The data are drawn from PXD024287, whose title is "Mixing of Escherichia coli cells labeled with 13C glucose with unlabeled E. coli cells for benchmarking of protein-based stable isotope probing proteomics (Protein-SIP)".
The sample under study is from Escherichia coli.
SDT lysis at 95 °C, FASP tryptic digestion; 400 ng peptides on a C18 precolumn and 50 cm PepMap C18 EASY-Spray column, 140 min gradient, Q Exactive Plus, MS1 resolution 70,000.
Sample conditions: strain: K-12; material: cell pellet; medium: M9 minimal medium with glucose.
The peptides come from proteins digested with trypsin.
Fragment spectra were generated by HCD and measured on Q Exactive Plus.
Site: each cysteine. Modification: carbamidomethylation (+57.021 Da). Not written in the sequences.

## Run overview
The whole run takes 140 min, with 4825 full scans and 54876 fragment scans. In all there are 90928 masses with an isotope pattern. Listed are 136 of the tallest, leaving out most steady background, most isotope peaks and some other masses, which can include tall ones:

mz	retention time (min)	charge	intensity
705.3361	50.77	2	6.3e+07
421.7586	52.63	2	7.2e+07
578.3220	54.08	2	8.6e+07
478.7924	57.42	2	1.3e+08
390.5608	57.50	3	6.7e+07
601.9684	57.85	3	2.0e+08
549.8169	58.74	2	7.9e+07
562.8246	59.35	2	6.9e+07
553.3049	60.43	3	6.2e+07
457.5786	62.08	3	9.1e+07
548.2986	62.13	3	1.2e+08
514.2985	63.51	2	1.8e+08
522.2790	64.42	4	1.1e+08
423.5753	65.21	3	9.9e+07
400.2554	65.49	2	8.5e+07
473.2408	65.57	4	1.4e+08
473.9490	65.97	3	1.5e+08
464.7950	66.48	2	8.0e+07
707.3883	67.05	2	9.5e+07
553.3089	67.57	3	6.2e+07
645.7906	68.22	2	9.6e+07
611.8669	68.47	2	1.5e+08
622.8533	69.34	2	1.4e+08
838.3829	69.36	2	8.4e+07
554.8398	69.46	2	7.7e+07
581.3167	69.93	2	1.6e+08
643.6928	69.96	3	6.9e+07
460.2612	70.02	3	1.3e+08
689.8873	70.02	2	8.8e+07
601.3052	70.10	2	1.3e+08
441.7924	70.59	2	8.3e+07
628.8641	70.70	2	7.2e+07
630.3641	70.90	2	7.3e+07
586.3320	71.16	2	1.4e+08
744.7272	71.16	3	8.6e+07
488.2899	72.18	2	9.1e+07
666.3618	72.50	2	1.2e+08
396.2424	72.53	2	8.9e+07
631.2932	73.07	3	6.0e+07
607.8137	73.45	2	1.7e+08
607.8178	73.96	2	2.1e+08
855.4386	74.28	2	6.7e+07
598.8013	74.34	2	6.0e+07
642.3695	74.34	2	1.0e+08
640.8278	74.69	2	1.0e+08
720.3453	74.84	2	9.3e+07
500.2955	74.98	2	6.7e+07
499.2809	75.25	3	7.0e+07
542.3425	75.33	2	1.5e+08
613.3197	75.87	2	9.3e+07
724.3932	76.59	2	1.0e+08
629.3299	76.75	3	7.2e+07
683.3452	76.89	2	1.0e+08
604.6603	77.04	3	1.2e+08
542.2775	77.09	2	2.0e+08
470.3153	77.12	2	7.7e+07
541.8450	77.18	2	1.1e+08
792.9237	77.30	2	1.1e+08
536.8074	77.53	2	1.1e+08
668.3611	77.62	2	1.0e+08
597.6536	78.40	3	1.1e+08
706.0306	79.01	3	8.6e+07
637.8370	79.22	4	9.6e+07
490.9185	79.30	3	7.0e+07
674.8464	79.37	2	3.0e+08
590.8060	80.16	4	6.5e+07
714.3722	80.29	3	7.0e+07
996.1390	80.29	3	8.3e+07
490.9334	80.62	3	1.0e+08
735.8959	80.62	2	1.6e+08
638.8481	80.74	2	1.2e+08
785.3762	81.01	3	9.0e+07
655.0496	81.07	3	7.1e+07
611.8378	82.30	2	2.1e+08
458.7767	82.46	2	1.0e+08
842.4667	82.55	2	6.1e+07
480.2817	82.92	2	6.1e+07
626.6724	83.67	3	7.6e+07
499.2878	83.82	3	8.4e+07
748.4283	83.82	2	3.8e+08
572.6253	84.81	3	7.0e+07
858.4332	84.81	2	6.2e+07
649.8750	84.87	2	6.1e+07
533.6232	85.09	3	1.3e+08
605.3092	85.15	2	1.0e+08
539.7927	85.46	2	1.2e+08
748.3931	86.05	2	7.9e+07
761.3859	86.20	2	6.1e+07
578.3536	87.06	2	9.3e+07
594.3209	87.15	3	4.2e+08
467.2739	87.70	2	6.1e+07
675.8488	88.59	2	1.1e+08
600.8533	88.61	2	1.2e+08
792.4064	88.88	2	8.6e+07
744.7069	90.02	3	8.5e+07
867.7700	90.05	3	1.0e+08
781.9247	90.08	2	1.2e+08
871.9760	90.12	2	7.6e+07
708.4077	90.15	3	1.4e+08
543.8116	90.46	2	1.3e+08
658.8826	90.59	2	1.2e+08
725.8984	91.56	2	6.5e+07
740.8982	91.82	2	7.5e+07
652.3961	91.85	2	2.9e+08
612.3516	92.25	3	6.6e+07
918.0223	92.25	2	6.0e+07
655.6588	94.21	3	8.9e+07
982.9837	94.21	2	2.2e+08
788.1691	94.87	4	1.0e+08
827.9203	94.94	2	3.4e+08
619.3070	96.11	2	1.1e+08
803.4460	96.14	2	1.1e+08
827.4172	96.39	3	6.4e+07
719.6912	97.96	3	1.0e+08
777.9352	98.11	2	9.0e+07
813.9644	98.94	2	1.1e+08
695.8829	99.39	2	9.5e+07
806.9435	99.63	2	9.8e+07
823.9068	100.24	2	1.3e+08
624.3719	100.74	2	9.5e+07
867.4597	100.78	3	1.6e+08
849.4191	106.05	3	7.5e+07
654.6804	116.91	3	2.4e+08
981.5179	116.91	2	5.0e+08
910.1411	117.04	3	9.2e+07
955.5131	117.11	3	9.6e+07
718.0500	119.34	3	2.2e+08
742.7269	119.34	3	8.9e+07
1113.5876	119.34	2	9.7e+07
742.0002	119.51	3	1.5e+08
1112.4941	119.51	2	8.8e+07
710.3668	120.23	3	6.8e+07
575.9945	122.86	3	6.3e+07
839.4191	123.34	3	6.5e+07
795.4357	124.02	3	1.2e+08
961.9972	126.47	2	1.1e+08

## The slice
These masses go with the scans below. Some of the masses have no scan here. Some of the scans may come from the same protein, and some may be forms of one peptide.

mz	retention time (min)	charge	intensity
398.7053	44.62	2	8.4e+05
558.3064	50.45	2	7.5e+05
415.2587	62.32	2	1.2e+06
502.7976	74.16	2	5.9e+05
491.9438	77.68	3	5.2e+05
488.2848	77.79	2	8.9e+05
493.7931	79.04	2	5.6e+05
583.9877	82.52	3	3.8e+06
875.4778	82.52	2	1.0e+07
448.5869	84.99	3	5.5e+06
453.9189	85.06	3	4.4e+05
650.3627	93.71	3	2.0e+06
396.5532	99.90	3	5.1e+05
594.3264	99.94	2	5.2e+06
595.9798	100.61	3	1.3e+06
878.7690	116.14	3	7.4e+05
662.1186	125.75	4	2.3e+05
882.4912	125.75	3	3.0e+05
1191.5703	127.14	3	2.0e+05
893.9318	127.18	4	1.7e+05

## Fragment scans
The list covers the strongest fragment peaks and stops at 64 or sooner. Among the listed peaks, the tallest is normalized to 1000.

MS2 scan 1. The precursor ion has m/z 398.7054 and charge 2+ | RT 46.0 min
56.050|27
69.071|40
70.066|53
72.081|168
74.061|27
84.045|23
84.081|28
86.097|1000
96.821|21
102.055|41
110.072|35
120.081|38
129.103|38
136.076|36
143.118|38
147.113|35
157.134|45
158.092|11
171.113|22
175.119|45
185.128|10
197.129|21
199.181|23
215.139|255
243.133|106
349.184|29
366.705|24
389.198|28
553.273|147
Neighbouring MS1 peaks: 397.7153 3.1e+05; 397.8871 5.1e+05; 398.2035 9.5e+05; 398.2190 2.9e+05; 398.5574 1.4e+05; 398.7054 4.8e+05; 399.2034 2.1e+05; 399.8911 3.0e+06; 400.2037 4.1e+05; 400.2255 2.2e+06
Peak identities: y(1) +K (147.113); b(3) +KGY (349.184); y(1)-H2O (129.103); prec-CH4SO^2 (366.705); imm P (70.066); imm K-NH3 (84.081); imm Y (136.076)
Ranking:
1. KGYM[+15.9949]PGK	0.50
Protein: Phage virion morphogenesis protein (AU473_00070, A0AAN1ADJ2), if the peptide is right

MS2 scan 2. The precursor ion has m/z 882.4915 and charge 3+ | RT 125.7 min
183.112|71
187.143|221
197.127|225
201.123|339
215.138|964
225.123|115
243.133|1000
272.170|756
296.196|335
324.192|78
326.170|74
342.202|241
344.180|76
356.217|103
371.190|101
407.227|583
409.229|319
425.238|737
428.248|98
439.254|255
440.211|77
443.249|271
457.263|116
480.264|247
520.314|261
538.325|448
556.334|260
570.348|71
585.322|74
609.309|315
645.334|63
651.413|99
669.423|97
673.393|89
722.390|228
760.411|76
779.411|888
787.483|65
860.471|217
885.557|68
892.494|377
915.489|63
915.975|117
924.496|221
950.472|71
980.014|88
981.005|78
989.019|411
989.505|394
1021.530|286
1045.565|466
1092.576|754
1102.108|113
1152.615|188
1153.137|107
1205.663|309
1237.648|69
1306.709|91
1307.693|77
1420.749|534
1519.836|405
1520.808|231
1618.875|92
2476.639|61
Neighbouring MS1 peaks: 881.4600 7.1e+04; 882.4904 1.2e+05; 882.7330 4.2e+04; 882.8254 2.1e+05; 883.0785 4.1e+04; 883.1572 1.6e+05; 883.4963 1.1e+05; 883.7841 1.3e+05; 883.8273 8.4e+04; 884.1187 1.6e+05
Peak identities: y(2) +PR (272.170); y(3) +H (409.229); y(4) +A (480.264); y(5) +E (609.309); y(6) +I (722.390); y(7) +G (779.411); y(8) +L (892.494); y(9) +E (1021.530); y(10) +A (1092.576); y(11) +L (1205.663); y(12) +T (1306.709); y(13) +N (1420.749); y(14) +V (1519.836); y(14)^2 (760.411); y(15) +V (1618.875); y(16)^2 +T (860.471); y(17)^2 +Q (924.496); y(18)^2 +E (989.019); y(19)^2 +L (1045.565); y(20)^2 +L (1102.108); y(21)^2 +T (1152.615); b(2) +EL (243.133); b(3) +V (342.202); b(4) +T (443.249); b(5) +L (556.334); b(6) +L (669.423); y(12)-NH3^2 (645.334); y(17)-H2O^2 (915.489); y(17)-NH3^2 (915.975); y(18)-H2O^2 (980.014); b(2)-H2O (225.123); b(3)-H2O (324.192); b(4)-H2O (425.238); b(5)-H2O (538.325); b(6)-H2O (651.413); a(2) (215.138); internal VT-H2O (183.112); internal VT (201.123); internal LLE (356.217); internal LEQ (371.190); internal QTVV (428.248); internal TLLE (457.263)
Ranking:
1. ELVTLLEQTVVNTLAELGIEAHPR	0.99
Protein: Octanoyltransferase (lipB, P60721)

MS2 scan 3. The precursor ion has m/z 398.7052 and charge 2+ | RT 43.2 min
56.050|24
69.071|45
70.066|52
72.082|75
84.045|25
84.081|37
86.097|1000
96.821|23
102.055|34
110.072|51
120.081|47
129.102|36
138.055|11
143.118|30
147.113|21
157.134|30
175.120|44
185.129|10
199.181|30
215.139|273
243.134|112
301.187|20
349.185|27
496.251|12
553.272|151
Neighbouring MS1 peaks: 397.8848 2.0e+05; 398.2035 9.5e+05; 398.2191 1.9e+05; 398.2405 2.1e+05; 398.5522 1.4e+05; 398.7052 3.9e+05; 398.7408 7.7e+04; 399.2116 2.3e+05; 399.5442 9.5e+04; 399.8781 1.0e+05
Peak identities: y(1) +K (147.113); y(3) +PG (301.187); b(3) +KGY (349.185); y(1)-H2O (129.102); imm P (70.066); imm K-NH3 (84.081)
Ranking:
1. KGYM[+15.9949]PGK	0.65
2. IEGFSSR at M+1	0.10
Protein: Phage virion morphogenesis protein (AU473_00070, A0AAN1ADJ2), if the peptide is right

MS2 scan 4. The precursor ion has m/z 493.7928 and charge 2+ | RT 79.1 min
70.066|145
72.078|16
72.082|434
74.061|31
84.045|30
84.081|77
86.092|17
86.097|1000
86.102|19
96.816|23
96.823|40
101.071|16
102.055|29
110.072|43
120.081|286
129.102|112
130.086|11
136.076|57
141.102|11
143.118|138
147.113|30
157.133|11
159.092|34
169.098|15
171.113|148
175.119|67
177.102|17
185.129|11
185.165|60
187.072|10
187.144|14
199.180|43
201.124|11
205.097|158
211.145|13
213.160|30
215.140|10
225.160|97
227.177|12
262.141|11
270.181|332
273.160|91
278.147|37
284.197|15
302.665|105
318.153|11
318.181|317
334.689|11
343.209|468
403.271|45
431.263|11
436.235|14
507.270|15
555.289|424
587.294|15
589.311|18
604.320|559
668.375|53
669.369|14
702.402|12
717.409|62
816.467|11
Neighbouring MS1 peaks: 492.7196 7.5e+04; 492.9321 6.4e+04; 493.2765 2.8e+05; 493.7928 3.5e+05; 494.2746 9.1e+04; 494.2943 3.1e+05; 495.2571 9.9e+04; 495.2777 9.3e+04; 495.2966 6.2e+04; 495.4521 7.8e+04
Peak identities: y(1) +R (175.119); y(3) +FN (436.235); y(4) +A (507.270); y(5) +P (604.320); y(5)^2 (302.665); y(6) +I (717.409); y(7) +V (816.467); b(2) +GL (171.113); b(3) +V (270.181); y(5)-NH3 (587.294); a(2) (143.118); internal PA-CO (141.102); internal PA (169.098); internal LV-CO (185.165); internal IP (211.145); internal LV (213.160); imm P (70.066); imm V (72.082); imm L/I (86.097); imm F (120.081)
Ranking:
1. GLVIPAFNR	0.99
Protein: Type I restriction enzyme EcoKI endonuclease subunit (hsdR, P08956)
Another precursor seems to contribute: FGLLPDPAR [z=2] - b(2) (205.097); b(3) (318.181); y(3) (343.209); b(4) (431.263); y(5) (555.289); y(6) (668.375)

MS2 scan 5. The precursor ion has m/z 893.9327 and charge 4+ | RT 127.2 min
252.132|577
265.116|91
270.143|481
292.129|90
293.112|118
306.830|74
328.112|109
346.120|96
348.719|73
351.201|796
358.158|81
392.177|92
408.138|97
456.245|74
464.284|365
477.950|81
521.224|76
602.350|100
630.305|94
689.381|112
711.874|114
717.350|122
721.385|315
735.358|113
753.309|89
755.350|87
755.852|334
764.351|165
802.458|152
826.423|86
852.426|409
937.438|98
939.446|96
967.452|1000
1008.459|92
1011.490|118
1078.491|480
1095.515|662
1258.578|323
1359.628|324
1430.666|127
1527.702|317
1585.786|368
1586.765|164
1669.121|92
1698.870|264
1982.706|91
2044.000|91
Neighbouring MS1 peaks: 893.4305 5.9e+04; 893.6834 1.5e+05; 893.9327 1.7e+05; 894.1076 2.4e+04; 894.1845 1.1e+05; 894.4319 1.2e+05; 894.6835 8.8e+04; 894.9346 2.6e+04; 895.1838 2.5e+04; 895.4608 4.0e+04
Peak identities: y(3) +FGK (351.201); y(4) +L (464.284); y(6) +EQ (721.385); y(7) +M (852.426); y(8) +D (967.452); y(9) +Q (1095.515); y(10) +Y (1258.578); y(11) +T (1359.628); y(12) +A (1430.666); y(13) +P (1527.702); y(13)^2 (764.351); b(3) +LDY (392.177); b(4) +E (521.224); b(6) +TL (735.358); b(8) +MA (937.438); b(9) +A (1008.459); b(14) (1585.786); b(15) +I (1698.870); b(18) +EDT (2044.000); y(9)-NH3 (1078.491); y(13)-H2O^2 (755.350); y(13)-NH3^2 (755.852); b(6)-H2O (717.350); internal TPA-H2O (252.132); internal TY (265.116); internal TPA (270.143); internal YQ (292.129); internal YE (293.112); internal IED (358.158); internal DYE (408.138)
Ranking:
1. LDYETLMAALLHDVIEDTPATYQDMEQLFGK at M+2	0.99
Protein: Guanosine-3',5'-bis(diphosphate) 3'-pyrophosphohydrolase (spoT, P0AG25)

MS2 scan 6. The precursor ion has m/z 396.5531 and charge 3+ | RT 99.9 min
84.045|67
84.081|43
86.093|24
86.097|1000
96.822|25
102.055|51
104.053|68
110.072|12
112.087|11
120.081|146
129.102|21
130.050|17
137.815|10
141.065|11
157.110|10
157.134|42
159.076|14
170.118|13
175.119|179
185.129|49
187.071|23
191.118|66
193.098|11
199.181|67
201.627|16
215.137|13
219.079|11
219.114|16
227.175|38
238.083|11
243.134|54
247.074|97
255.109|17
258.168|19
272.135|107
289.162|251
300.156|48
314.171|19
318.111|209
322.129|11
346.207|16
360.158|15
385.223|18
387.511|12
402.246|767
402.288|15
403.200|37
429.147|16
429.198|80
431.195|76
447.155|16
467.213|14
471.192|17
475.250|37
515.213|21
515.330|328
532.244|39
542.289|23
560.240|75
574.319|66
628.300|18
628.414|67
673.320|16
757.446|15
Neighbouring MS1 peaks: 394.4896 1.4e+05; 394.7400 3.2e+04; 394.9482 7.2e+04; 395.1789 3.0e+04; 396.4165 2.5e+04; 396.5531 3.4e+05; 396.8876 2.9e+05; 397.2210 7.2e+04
Peak identities: y(1) +R (175.119); y(2) +N (289.162); y(3) +I (402.246); y(3)^2 (201.627); y(4) +L (515.330); y(4)^2 (258.168); y(5) +L (628.414); b(2) +MD (247.074); b(3) +A (318.111); b(4) +L (431.195); b(5) +E (560.240); b(6) +L (673.320); y(2)-NH3 (272.135); y(3)-NH3 (385.223); a(2) (219.079); a(4) (403.200); a(5) (532.244); internal AL-CO (157.134); internal DA-CO (159.076); internal AL (185.129); internal DA (187.071); internal LL-CO (199.181); internal LE-CO (215.137); internal LL (227.175); internal LE (243.134); internal DAL (300.156); internal ALE (314.171); internal DALE (429.198); imm E-H2O (84.045); imm L/I (86.097); imm E (102.055); imm M (104.053); imm R-NH3 (112.087)
Ranking:
1. MDALELLINR	0.99
Protein: Putative NAD(P)H nitroreductase YdjA (ydjA, P0ACY2)

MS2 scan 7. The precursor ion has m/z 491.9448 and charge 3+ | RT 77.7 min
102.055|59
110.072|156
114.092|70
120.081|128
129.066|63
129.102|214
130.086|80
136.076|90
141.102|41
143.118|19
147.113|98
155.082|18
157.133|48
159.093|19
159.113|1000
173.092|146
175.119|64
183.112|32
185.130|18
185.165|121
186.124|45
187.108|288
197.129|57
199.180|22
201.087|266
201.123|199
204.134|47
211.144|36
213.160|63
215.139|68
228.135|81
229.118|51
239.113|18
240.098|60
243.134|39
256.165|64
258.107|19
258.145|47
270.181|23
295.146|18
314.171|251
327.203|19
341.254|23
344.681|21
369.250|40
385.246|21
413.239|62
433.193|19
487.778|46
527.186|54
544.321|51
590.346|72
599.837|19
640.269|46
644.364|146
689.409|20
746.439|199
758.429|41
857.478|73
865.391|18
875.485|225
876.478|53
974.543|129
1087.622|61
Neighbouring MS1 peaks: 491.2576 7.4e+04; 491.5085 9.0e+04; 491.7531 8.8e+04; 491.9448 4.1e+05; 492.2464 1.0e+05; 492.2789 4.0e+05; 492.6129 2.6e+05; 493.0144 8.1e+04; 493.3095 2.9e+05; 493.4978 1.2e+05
Peak identities: y(1) +K (147.113); y(5) (590.346); y(6) +V (689.409); y(7) +G (746.439); y(8) +E (875.485); y(9) +V (974.543); y(9)^2 (487.778); y(10) +L (1087.622); y(10)^2 (544.321); y(12)^2 +AE (644.364); b(2) +SV (187.108); b(3) +A (258.145); y(1)-H2O (129.102); y(1)-NH3 (130.086); y(8)-H2O (857.478); y(11)-H2O^2 (599.837); a(2) (159.113); internal AE-CO (173.092); internal LV-CO (185.165); internal AE (201.087); internal VE-CO (201.123); internal LV (213.160); internal EL-CO (215.139); internal VE (229.118); internal EL (243.134); internal AEL (314.171); internal VAEL (413.239); imm E (102.055)
Ranking:
1. SVAELVEGVSKLDK	0.99
Protein: Guanosine-3',5'-bis(diphosphate) 3'-pyrophosphohydrolase (spoT, P0AG25)

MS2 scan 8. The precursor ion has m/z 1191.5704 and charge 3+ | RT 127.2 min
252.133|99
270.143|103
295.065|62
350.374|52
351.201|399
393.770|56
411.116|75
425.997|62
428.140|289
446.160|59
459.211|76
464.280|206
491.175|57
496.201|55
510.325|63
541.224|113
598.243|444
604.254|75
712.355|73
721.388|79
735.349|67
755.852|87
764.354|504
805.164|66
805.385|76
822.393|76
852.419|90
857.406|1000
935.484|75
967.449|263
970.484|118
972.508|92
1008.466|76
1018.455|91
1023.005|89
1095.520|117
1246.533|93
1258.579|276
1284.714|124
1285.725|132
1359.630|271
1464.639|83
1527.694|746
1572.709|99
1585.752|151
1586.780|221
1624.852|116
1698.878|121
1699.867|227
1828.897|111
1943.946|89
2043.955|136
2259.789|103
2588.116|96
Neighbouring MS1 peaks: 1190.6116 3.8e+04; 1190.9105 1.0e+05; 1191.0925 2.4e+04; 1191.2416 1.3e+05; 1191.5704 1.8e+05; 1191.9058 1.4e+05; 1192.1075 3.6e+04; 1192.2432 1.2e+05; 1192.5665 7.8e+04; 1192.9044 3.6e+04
Peak identities: y(3) +FGK (351.201); y(4) +L (464.280); y(6) +EQ (721.388); y(7) +M (852.419); y(8) +D (967.449); y(9) +Q (1095.520); y(10) +Y (1258.579); y(11) +T (1359.630); y(13) +PA (1527.694); y(13)^2 (764.354); b(6) (735.349); b(9) +MAA (1008.466); b(14) (1585.752); b(15) +I (1698.878); b(18) +EDT (2043.955); y(13)-NH3^2 (755.852); b(5)-H2O (604.254); internal TPA-H2O (252.133); internal TPA (270.143)
Ranking:
1. LDYETLMAALLHDVIEDTPATYQDMEQLFGK at M+2	0.90
Protein: Guanosine-3',5'-bis(diphosphate) 3'-pyrophosphohydrolase (spoT, P0AG25)

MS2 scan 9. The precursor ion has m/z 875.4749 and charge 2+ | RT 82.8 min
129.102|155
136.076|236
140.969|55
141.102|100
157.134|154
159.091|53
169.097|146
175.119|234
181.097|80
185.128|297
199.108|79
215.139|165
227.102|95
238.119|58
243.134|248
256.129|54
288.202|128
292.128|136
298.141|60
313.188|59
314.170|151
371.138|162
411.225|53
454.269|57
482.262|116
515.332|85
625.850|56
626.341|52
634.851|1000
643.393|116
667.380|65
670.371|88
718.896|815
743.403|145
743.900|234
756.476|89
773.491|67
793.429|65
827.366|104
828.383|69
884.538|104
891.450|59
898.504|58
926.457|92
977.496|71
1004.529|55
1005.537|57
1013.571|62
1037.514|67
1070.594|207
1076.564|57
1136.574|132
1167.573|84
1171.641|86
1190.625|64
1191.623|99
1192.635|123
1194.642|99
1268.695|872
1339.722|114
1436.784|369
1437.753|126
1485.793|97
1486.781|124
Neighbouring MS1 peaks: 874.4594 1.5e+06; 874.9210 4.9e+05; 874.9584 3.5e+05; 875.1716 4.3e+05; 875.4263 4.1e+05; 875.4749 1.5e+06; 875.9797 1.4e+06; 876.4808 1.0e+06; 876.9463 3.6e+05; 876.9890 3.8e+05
Peak identities: y(1) +R (175.119); y(2) +L (288.202); y(4) +NI (515.332); y(5) +Q (643.393); y(6) +L (756.476); y(7) +Q (884.538); y(8) +E (1013.571); y(9) +G (1070.594); y(10) +T (1171.641); y(11) +P (1268.695); y(11)^2 (634.851); y(12) +A (1339.722); y(12)^2 (670.371); y(13) +P (1436.784); y(13)^2 (718.896); b(2) +LA (185.128); b(3) +E (314.170); b(4) +P (411.225); b(5) +A (482.262); y(11)-H2O^2 (625.850); y(11)-NH3^2 (626.341); a(2) (157.134); a(5) (454.269); internal PA-CO (141.102); internal PA (169.097); internal PT-H2O (181.097); internal PT (199.108); internal EP (227.102); internal PTG-H2O (238.119); internal PTG (256.129); internal AEP (298.141)
Ranking:
1. LAEPAPTGEQLQNILR	0.99
Protein: Putative NAD(P)H nitroreductase YdjA (ydjA, P0ACY2)

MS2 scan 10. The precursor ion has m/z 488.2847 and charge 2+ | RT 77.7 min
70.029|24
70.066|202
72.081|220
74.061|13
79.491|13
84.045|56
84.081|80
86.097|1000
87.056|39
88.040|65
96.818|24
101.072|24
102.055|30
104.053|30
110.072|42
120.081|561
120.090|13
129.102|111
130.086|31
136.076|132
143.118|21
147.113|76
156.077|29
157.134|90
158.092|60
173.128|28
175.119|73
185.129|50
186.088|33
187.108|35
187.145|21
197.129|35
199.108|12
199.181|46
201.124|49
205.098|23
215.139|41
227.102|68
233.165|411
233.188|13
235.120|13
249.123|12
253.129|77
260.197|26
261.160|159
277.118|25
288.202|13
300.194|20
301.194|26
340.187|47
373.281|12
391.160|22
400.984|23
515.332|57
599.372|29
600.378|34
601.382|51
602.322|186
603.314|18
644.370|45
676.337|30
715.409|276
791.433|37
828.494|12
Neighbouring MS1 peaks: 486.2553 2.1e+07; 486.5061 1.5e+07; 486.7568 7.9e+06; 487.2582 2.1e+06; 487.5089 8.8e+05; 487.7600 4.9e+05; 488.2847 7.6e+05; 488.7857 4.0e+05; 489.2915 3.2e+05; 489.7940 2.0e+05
Peak identities: y(1) +R (175.119); y(2) +L (288.202); y(5) +DAQ (602.322); y(6) +I (715.409); y(7) +L (828.494); b(2) +FL (261.160); y(1)-NH3 (158.092); a(2) (233.165); imm Q-NH3 (84.045); imm L/I (86.097); imm D (88.040); imm Q (101.072); imm F (120.081)
Ranking:
1. FLIDAQLR	0.95
Protein: Type I restriction enzyme EcoKI endonuclease subunit (hsdR, P08956)

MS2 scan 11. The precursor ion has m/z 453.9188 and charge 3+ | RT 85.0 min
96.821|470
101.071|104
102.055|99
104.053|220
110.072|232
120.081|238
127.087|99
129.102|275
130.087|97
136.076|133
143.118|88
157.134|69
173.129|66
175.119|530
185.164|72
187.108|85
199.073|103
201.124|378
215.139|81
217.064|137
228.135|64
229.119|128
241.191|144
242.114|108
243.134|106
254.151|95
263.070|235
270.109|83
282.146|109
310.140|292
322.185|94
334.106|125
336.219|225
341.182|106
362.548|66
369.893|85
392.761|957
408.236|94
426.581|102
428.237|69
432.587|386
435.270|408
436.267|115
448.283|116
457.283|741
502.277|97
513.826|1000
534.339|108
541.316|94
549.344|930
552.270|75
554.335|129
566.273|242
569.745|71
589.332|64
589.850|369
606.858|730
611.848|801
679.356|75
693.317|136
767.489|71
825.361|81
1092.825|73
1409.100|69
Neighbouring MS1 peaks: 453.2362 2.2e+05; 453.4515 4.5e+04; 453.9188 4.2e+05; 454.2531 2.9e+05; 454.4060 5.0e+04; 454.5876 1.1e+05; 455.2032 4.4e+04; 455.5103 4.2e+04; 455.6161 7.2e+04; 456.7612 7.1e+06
Peak identities: y(1) +R (175.119); y(5)^2 (336.219); y(6)^2 +L (392.761); y(7)^2 +E (457.283); y(8)^2 +L (513.826); y(9)^2 +A (549.344); y(10)^2 +D (606.858); b(2) +M[+15.9949]D (263.070); b(3) +A (334.106); y(3)-NH3 (428.237); y(4)-NH3 (541.316); y(6)-NH3 (767.489); y(7)-H2O^2 (448.283); b(2)-CH4SO (199.073); b(3)-CH4SO (270.109); prec-CH4SO^3 (432.587); internal LE-CO (215.139); internal IN (228.135); internal LE (243.134); imm E (102.055); imm M (104.053)
Ranking:
1. M[+15.9949]DALELLINRR	0.99
Protein: Putative NAD(P)H nitroreductase YdjA (ydjA, P0ACY2)

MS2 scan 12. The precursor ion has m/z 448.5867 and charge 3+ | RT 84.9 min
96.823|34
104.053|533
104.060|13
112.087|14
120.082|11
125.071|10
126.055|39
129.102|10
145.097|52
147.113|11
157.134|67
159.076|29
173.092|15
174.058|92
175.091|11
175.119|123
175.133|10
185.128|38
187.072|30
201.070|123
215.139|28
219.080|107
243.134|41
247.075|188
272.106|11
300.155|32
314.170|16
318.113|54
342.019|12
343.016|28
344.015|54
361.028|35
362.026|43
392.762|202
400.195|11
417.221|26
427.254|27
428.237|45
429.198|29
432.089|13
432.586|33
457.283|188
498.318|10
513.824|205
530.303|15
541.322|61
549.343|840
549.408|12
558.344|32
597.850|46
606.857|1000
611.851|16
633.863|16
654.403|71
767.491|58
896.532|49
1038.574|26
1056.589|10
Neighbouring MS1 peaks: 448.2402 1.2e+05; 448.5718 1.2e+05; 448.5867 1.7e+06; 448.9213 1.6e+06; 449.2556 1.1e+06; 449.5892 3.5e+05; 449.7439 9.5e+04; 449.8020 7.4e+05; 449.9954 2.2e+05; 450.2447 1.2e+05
Relative to scan 11, this peptide measures about 16.00 Da lighter. Shared peaks include that scan's y(1), y(6)^2, y(7)^2, y(8)^2, y(9)^2 and y(10)^2. Shifted by that mass: that scan's b(2) to 247.075, b(3) to 318.113.
Peak identities: y(1) +R (175.119); y(4) +INR (558.344); y(6)^2 +LL (392.762); y(7)^2 +E (457.283); y(8)^2 +L (513.824); y(9)^2 +A (549.343); y(10)^2 +D (606.857); b(2) +MD (247.075); b(3) +A (318.113); y(3)-H2O (427.254); y(3)-NH3 (428.237); y(4)-NH3 (541.322); y(5)-NH3 (654.403); y(6)-NH3 (767.491); y(7)-NH3 (896.532); y(10)-H2O^2 (597.850); a(2) (219.080); internal AL-CO (157.134); internal DA-CO (159.076); internal AL (185.128); internal DA (187.072); internal LE-CO (215.139); internal LE (243.134); internal DAL (300.155); internal ALE (314.170); internal DALE (429.198); imm M (104.053); imm R-NH3 (112.087)
Ranking:
1. MDALELLINRR	0.99
Protein: Putative NAD(P)H nitroreductase YdjA (ydjA, P0ACY2)

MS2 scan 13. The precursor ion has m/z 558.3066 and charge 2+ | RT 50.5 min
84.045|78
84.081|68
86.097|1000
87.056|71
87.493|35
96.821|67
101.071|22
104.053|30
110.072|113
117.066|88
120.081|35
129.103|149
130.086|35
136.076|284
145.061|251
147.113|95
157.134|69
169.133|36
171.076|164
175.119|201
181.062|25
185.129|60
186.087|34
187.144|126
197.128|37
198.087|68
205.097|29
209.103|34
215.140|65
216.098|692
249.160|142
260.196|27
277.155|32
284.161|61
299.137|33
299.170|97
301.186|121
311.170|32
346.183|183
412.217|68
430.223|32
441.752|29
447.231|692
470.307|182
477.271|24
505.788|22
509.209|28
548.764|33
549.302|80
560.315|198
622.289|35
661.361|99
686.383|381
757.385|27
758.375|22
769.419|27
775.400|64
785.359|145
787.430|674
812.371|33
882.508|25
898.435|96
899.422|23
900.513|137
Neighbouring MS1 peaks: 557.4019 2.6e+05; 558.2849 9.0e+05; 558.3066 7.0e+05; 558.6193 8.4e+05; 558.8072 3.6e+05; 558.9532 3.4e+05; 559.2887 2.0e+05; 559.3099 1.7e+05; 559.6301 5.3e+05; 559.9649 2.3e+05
Peak identities: y(1) +R (175.119); y(4) +PVV (470.307); y(6) +ES (686.383); y(7) +T (787.430); y(8) +L (900.513); b(2) +SG (145.061); b(3) +A (216.098); y(7)-H2O (769.419); y(8)-H2O (882.508); y(8)-H2O^2 (441.752); y(9)-H2O^2 (477.271); y(10)-H2O^2 (505.788); b(3)-H2O (198.087); b(4)-H2O (311.170); b(5)-H2O (412.217); a(2) (117.066); prec-H2O^2 (549.302); internal AL-CO (157.134); internal PV-CO (169.133); internal AL (185.129); internal LT-CO (187.144); internal PV (197.128); internal LT (215.140); internal SPV (284.161); imm E-H2O (84.045); imm L/I (86.097)
Ranking:
1. SGALTESPVVR	0.99
Protein: Putative NAD(P)H nitroreductase YdjA (ydjA, P0ACY2)
Another precursor seems to contribute: YLAHNGEINTITGNR [z=3] - b(2) (277.155); y(3) (346.183); y(4) (447.231); y(5) (560.315); y(6) (661.361); y(7) (775.400); b(7) (785.359); b(8) (898.435)

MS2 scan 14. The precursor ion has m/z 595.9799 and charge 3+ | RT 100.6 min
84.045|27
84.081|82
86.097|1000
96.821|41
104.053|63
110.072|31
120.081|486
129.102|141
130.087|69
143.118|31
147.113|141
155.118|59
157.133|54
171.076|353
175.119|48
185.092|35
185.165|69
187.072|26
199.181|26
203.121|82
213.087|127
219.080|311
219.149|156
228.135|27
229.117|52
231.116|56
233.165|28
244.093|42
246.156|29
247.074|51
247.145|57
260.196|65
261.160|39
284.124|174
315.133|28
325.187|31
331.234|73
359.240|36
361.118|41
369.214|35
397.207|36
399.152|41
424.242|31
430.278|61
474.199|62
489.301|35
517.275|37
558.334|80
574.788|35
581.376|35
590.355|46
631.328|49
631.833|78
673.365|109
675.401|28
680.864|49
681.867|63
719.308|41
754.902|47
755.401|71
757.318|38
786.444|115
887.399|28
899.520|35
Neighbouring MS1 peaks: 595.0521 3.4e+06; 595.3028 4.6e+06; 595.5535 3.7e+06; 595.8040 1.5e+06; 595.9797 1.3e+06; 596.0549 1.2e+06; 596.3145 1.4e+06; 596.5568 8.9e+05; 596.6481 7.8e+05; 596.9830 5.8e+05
Peak identities: y(1) +R (175.119); y(2) +A (246.156); y(3) +I (359.240); y(4) +A (430.278); y(5) +Q (558.334); y(6) +D (673.365); y(7) +L (786.444); y(8) +I (899.520); b(2) +VM (231.116); b(6) (719.308); b(8) +PA (887.399); a(2) (203.121); imm E-H2O (84.045); imm L/I (86.097); imm M (104.053)
Ranking:
1. VMMIDEPAILDQAIAR	0.99
Protein: Sugar phosphatase YidA (yidA, P0A8Y5)
Another precursor seems to contribute: DMGGLPDALFVIDADHEHIAIK [z=4] - y(1) (147.113); b(2) (247.074); y(2) (260.196); y(3) (331.234); b(4) (361.118); b(5) (474.199); y(5) (581.376); b(8) (757.318)

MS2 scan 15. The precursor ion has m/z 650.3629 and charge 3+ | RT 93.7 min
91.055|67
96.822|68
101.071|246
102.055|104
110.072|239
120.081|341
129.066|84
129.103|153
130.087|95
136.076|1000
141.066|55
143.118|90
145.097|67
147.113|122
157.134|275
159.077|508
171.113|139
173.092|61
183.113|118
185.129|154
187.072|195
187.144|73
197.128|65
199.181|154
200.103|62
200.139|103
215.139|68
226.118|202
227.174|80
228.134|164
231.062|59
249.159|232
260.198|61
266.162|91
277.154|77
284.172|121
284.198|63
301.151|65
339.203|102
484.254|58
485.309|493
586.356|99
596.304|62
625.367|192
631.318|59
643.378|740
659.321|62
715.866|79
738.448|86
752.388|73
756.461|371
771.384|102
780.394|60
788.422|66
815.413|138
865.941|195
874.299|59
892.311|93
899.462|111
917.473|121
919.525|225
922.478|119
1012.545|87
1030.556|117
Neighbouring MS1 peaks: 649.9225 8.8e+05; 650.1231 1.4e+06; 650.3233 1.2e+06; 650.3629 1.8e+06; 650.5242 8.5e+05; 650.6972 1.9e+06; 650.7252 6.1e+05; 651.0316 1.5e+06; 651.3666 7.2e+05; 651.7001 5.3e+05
Peak identities: y(1) +K (147.113); y(2) +L (260.198); y(4) +PQ (485.309); y(5) +T (586.356); y(6) +G (643.378); y(7) +L (756.461); y(8) +Y (919.525); b(8) (917.473); b(9) +L (1030.556); y(1)-H2O (129.103); y(1)-NH3 (130.087); y(6)-H2O (625.367); y(7)-H2O (738.448); b(5)-H2O (596.304); b(7)-H2O (752.388); b(8)-H2O (899.462); b(9)-H2O (1012.545); a(1) (102.055); internal GT-H2O (141.066); internal LG-CO (143.118); internal GT (159.077); internal LG (171.113); internal PQ (226.118); internal LY-CO (249.159); internal LY (277.154); internal PQL (339.203); imm Q (101.071); imm F (120.081); imm Y (136.076)
Ranking:
1. EQDKIVGFLYLGTPQLK	0.99
Protein: Putative NAD(P)H nitroreductase YdjA (ydjA, P0ACY2)

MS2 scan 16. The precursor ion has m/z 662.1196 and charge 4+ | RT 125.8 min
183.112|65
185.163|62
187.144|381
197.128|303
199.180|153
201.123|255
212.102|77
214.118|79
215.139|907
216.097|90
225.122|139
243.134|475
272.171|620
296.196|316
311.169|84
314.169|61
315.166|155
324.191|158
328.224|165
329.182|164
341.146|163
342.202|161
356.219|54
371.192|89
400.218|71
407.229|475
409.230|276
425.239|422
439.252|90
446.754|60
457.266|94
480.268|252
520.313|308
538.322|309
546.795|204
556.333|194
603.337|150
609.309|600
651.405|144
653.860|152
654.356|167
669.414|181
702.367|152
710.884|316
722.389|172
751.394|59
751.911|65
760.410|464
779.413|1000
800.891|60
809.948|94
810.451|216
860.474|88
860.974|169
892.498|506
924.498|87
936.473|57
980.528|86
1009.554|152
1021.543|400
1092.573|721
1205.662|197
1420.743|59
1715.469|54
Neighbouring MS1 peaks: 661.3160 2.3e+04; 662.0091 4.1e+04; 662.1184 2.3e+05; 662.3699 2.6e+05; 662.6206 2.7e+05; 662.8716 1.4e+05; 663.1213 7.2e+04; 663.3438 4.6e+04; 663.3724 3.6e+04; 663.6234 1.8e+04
Same neutral mass as scan 2, at another charge and at about the same time. The peaks in common include scan 2's y(8), y(9), y(10), y(11), y(13), y(14)^2, y(16)^2 and y(17)^2.
Peak identities: y(2) +PR (272.171); y(3) +H (409.230); y(4) +A (480.268); y(5) +E (609.309); y(6) +I (722.389); y(7) +G (779.413); y(8) +L (892.498); y(8)^2 (446.754); y(9) +E (1021.543); y(10) +A (1092.573); y(10)^2 (546.795); y(11) +L (1205.662); y(11)^2 (603.337); y(12)^2 +T (653.860); y(13) +N (1420.743); y(13)^2 (710.884); y(14)^2 +V (760.410); y(15)^2 +V (809.948); y(16)^2 +T (860.474); y(17)^2 +Q (924.498); b(2) +EL (243.134); b(3) +V (342.202); b(5) +TL (556.333); b(6) +L (669.414); y(13)-NH3^2 (702.367); y(14)-NH3^2 (751.911); b(2)-H2O (225.122); b(3)-H2O (324.191); b(4)-H2O (425.239); b(5)-H2O (538.322); b(6)-H2O (651.405); b(9)-H2O (1009.554); a(2) (215.139); internal VT-H2O (183.112); internal VT (201.123); internal VN (214.118); internal NT (216.097); internal QTV-H2O (311.169); internal LAE (314.169); internal VNT (315.166); internal TLL (328.224); internal QTV (329.182); internal LLE (356.219); internal LEQ (371.192); internal NTLA (400.218); internal TLLE (457.266); y(12)^2 13C (654.356); y(16)^2 13C (860.974)
Ranking:
1. ELVTLLEQTVVNTLAELGIEAHPR	0.99
Protein: Octanoyltransferase (lipB, P60721)

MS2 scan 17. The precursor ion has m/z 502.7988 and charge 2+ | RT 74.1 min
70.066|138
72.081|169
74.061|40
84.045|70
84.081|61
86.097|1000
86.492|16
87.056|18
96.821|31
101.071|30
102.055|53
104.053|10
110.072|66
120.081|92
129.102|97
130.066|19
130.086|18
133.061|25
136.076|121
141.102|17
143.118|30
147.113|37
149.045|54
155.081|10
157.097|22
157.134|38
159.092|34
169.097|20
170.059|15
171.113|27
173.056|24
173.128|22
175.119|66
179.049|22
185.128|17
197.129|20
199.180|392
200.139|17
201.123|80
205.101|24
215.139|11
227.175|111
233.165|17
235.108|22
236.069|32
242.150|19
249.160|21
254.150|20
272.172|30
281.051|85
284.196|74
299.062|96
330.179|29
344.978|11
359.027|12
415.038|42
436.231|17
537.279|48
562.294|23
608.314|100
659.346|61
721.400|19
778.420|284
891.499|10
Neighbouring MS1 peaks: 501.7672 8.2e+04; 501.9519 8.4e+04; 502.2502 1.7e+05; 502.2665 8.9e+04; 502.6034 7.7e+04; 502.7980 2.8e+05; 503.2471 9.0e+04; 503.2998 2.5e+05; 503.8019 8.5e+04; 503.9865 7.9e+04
Peak identities: y(1) +R (175.119); y(3) +FN (436.231); y(4) +T (537.279); y(5) +A (608.314); y(6) +L (721.400); y(7) +G (778.420); y(8) +I (891.499); b(2) +II (227.175); b(3) +G (284.196); a(2) (199.180); internal IG-CO (143.118); internal LA-CO (157.134); internal IG (171.113); internal LA (185.128); internal GLA (242.150); imm T (74.061); imm L/I (86.097); imm N (87.056); imm F (120.081)
Ranking:
1. IIGLATFNR	0.99
Protein: Type I restriction enzyme EcoKI endonuclease subunit (hsdR, P08956)

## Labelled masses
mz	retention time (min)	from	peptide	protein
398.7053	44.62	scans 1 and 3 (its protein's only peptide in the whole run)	KGYM[+15.9949]PGK (uncertain)	Phage virion morphogenesis protein (A0AAN1ADJ2), if the peptide is right (rests on one peptide)
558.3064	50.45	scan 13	SGALTESPVVR	ydjA
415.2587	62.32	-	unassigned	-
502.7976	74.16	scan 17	IIGLATFNR	hsdR
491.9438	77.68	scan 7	SVAELVEGVSKLDK	spoT
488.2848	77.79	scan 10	FLIDAQLR	hsdR
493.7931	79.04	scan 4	GLVIPAFNR	hsdR
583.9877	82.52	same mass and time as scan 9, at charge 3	LAEPAPTGEQLQNILR	ydjA
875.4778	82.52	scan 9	LAEPAPTGEQLQNILR	ydjA
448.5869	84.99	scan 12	MDALELLINRR	ydjA
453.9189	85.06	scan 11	M[+15.9949]DALELLINRR	ydjA
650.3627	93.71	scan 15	EQDKIVGFLYLGTPQLK	ydjA
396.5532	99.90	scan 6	MDALELLINR	ydjA
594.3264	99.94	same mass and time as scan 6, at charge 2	MDALELLINR	ydjA
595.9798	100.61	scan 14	VMMIDEPAILDQAIAR	yidA
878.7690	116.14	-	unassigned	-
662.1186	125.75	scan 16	ELVTLLEQTVVNTLAELGIEAHPR	lipB
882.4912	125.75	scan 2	ELVTLLEQTVVNTLAELGIEAHPR	lipB
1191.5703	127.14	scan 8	LDYETLMAALLHDVIEDTPATYQDMEQLFGK at M+2	spoT
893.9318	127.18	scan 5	LDYETLMAALLHDVIEDTPATYQDMEQLFGK at M+2	spoT

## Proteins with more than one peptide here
- Scans 4, 10 and 17: 3 peptides of Type I restriction enzyme EcoKI endonuclease subunit (hsdR, P08956). These scans cover residues 247-254, 701-709 and 906-914 of its 1170 residues.
- Scans 5, 7 and 8: 2 peptides of Guanosine-3',5'-bis(diphosphate) 3'-pyrophosphohydrolase (spoT, P0AG25). These scans cover residues 61-105 of its 702 residues.
- Scans 6, 9, 11, 12, 13 and 15: 5 peptides of Putative NAD(P)H nitroreductase YdjA (ydjA, P0ACY2). These scans cover residues 1-11, 16-31, 133-143 and 150-166 of its 183 residues.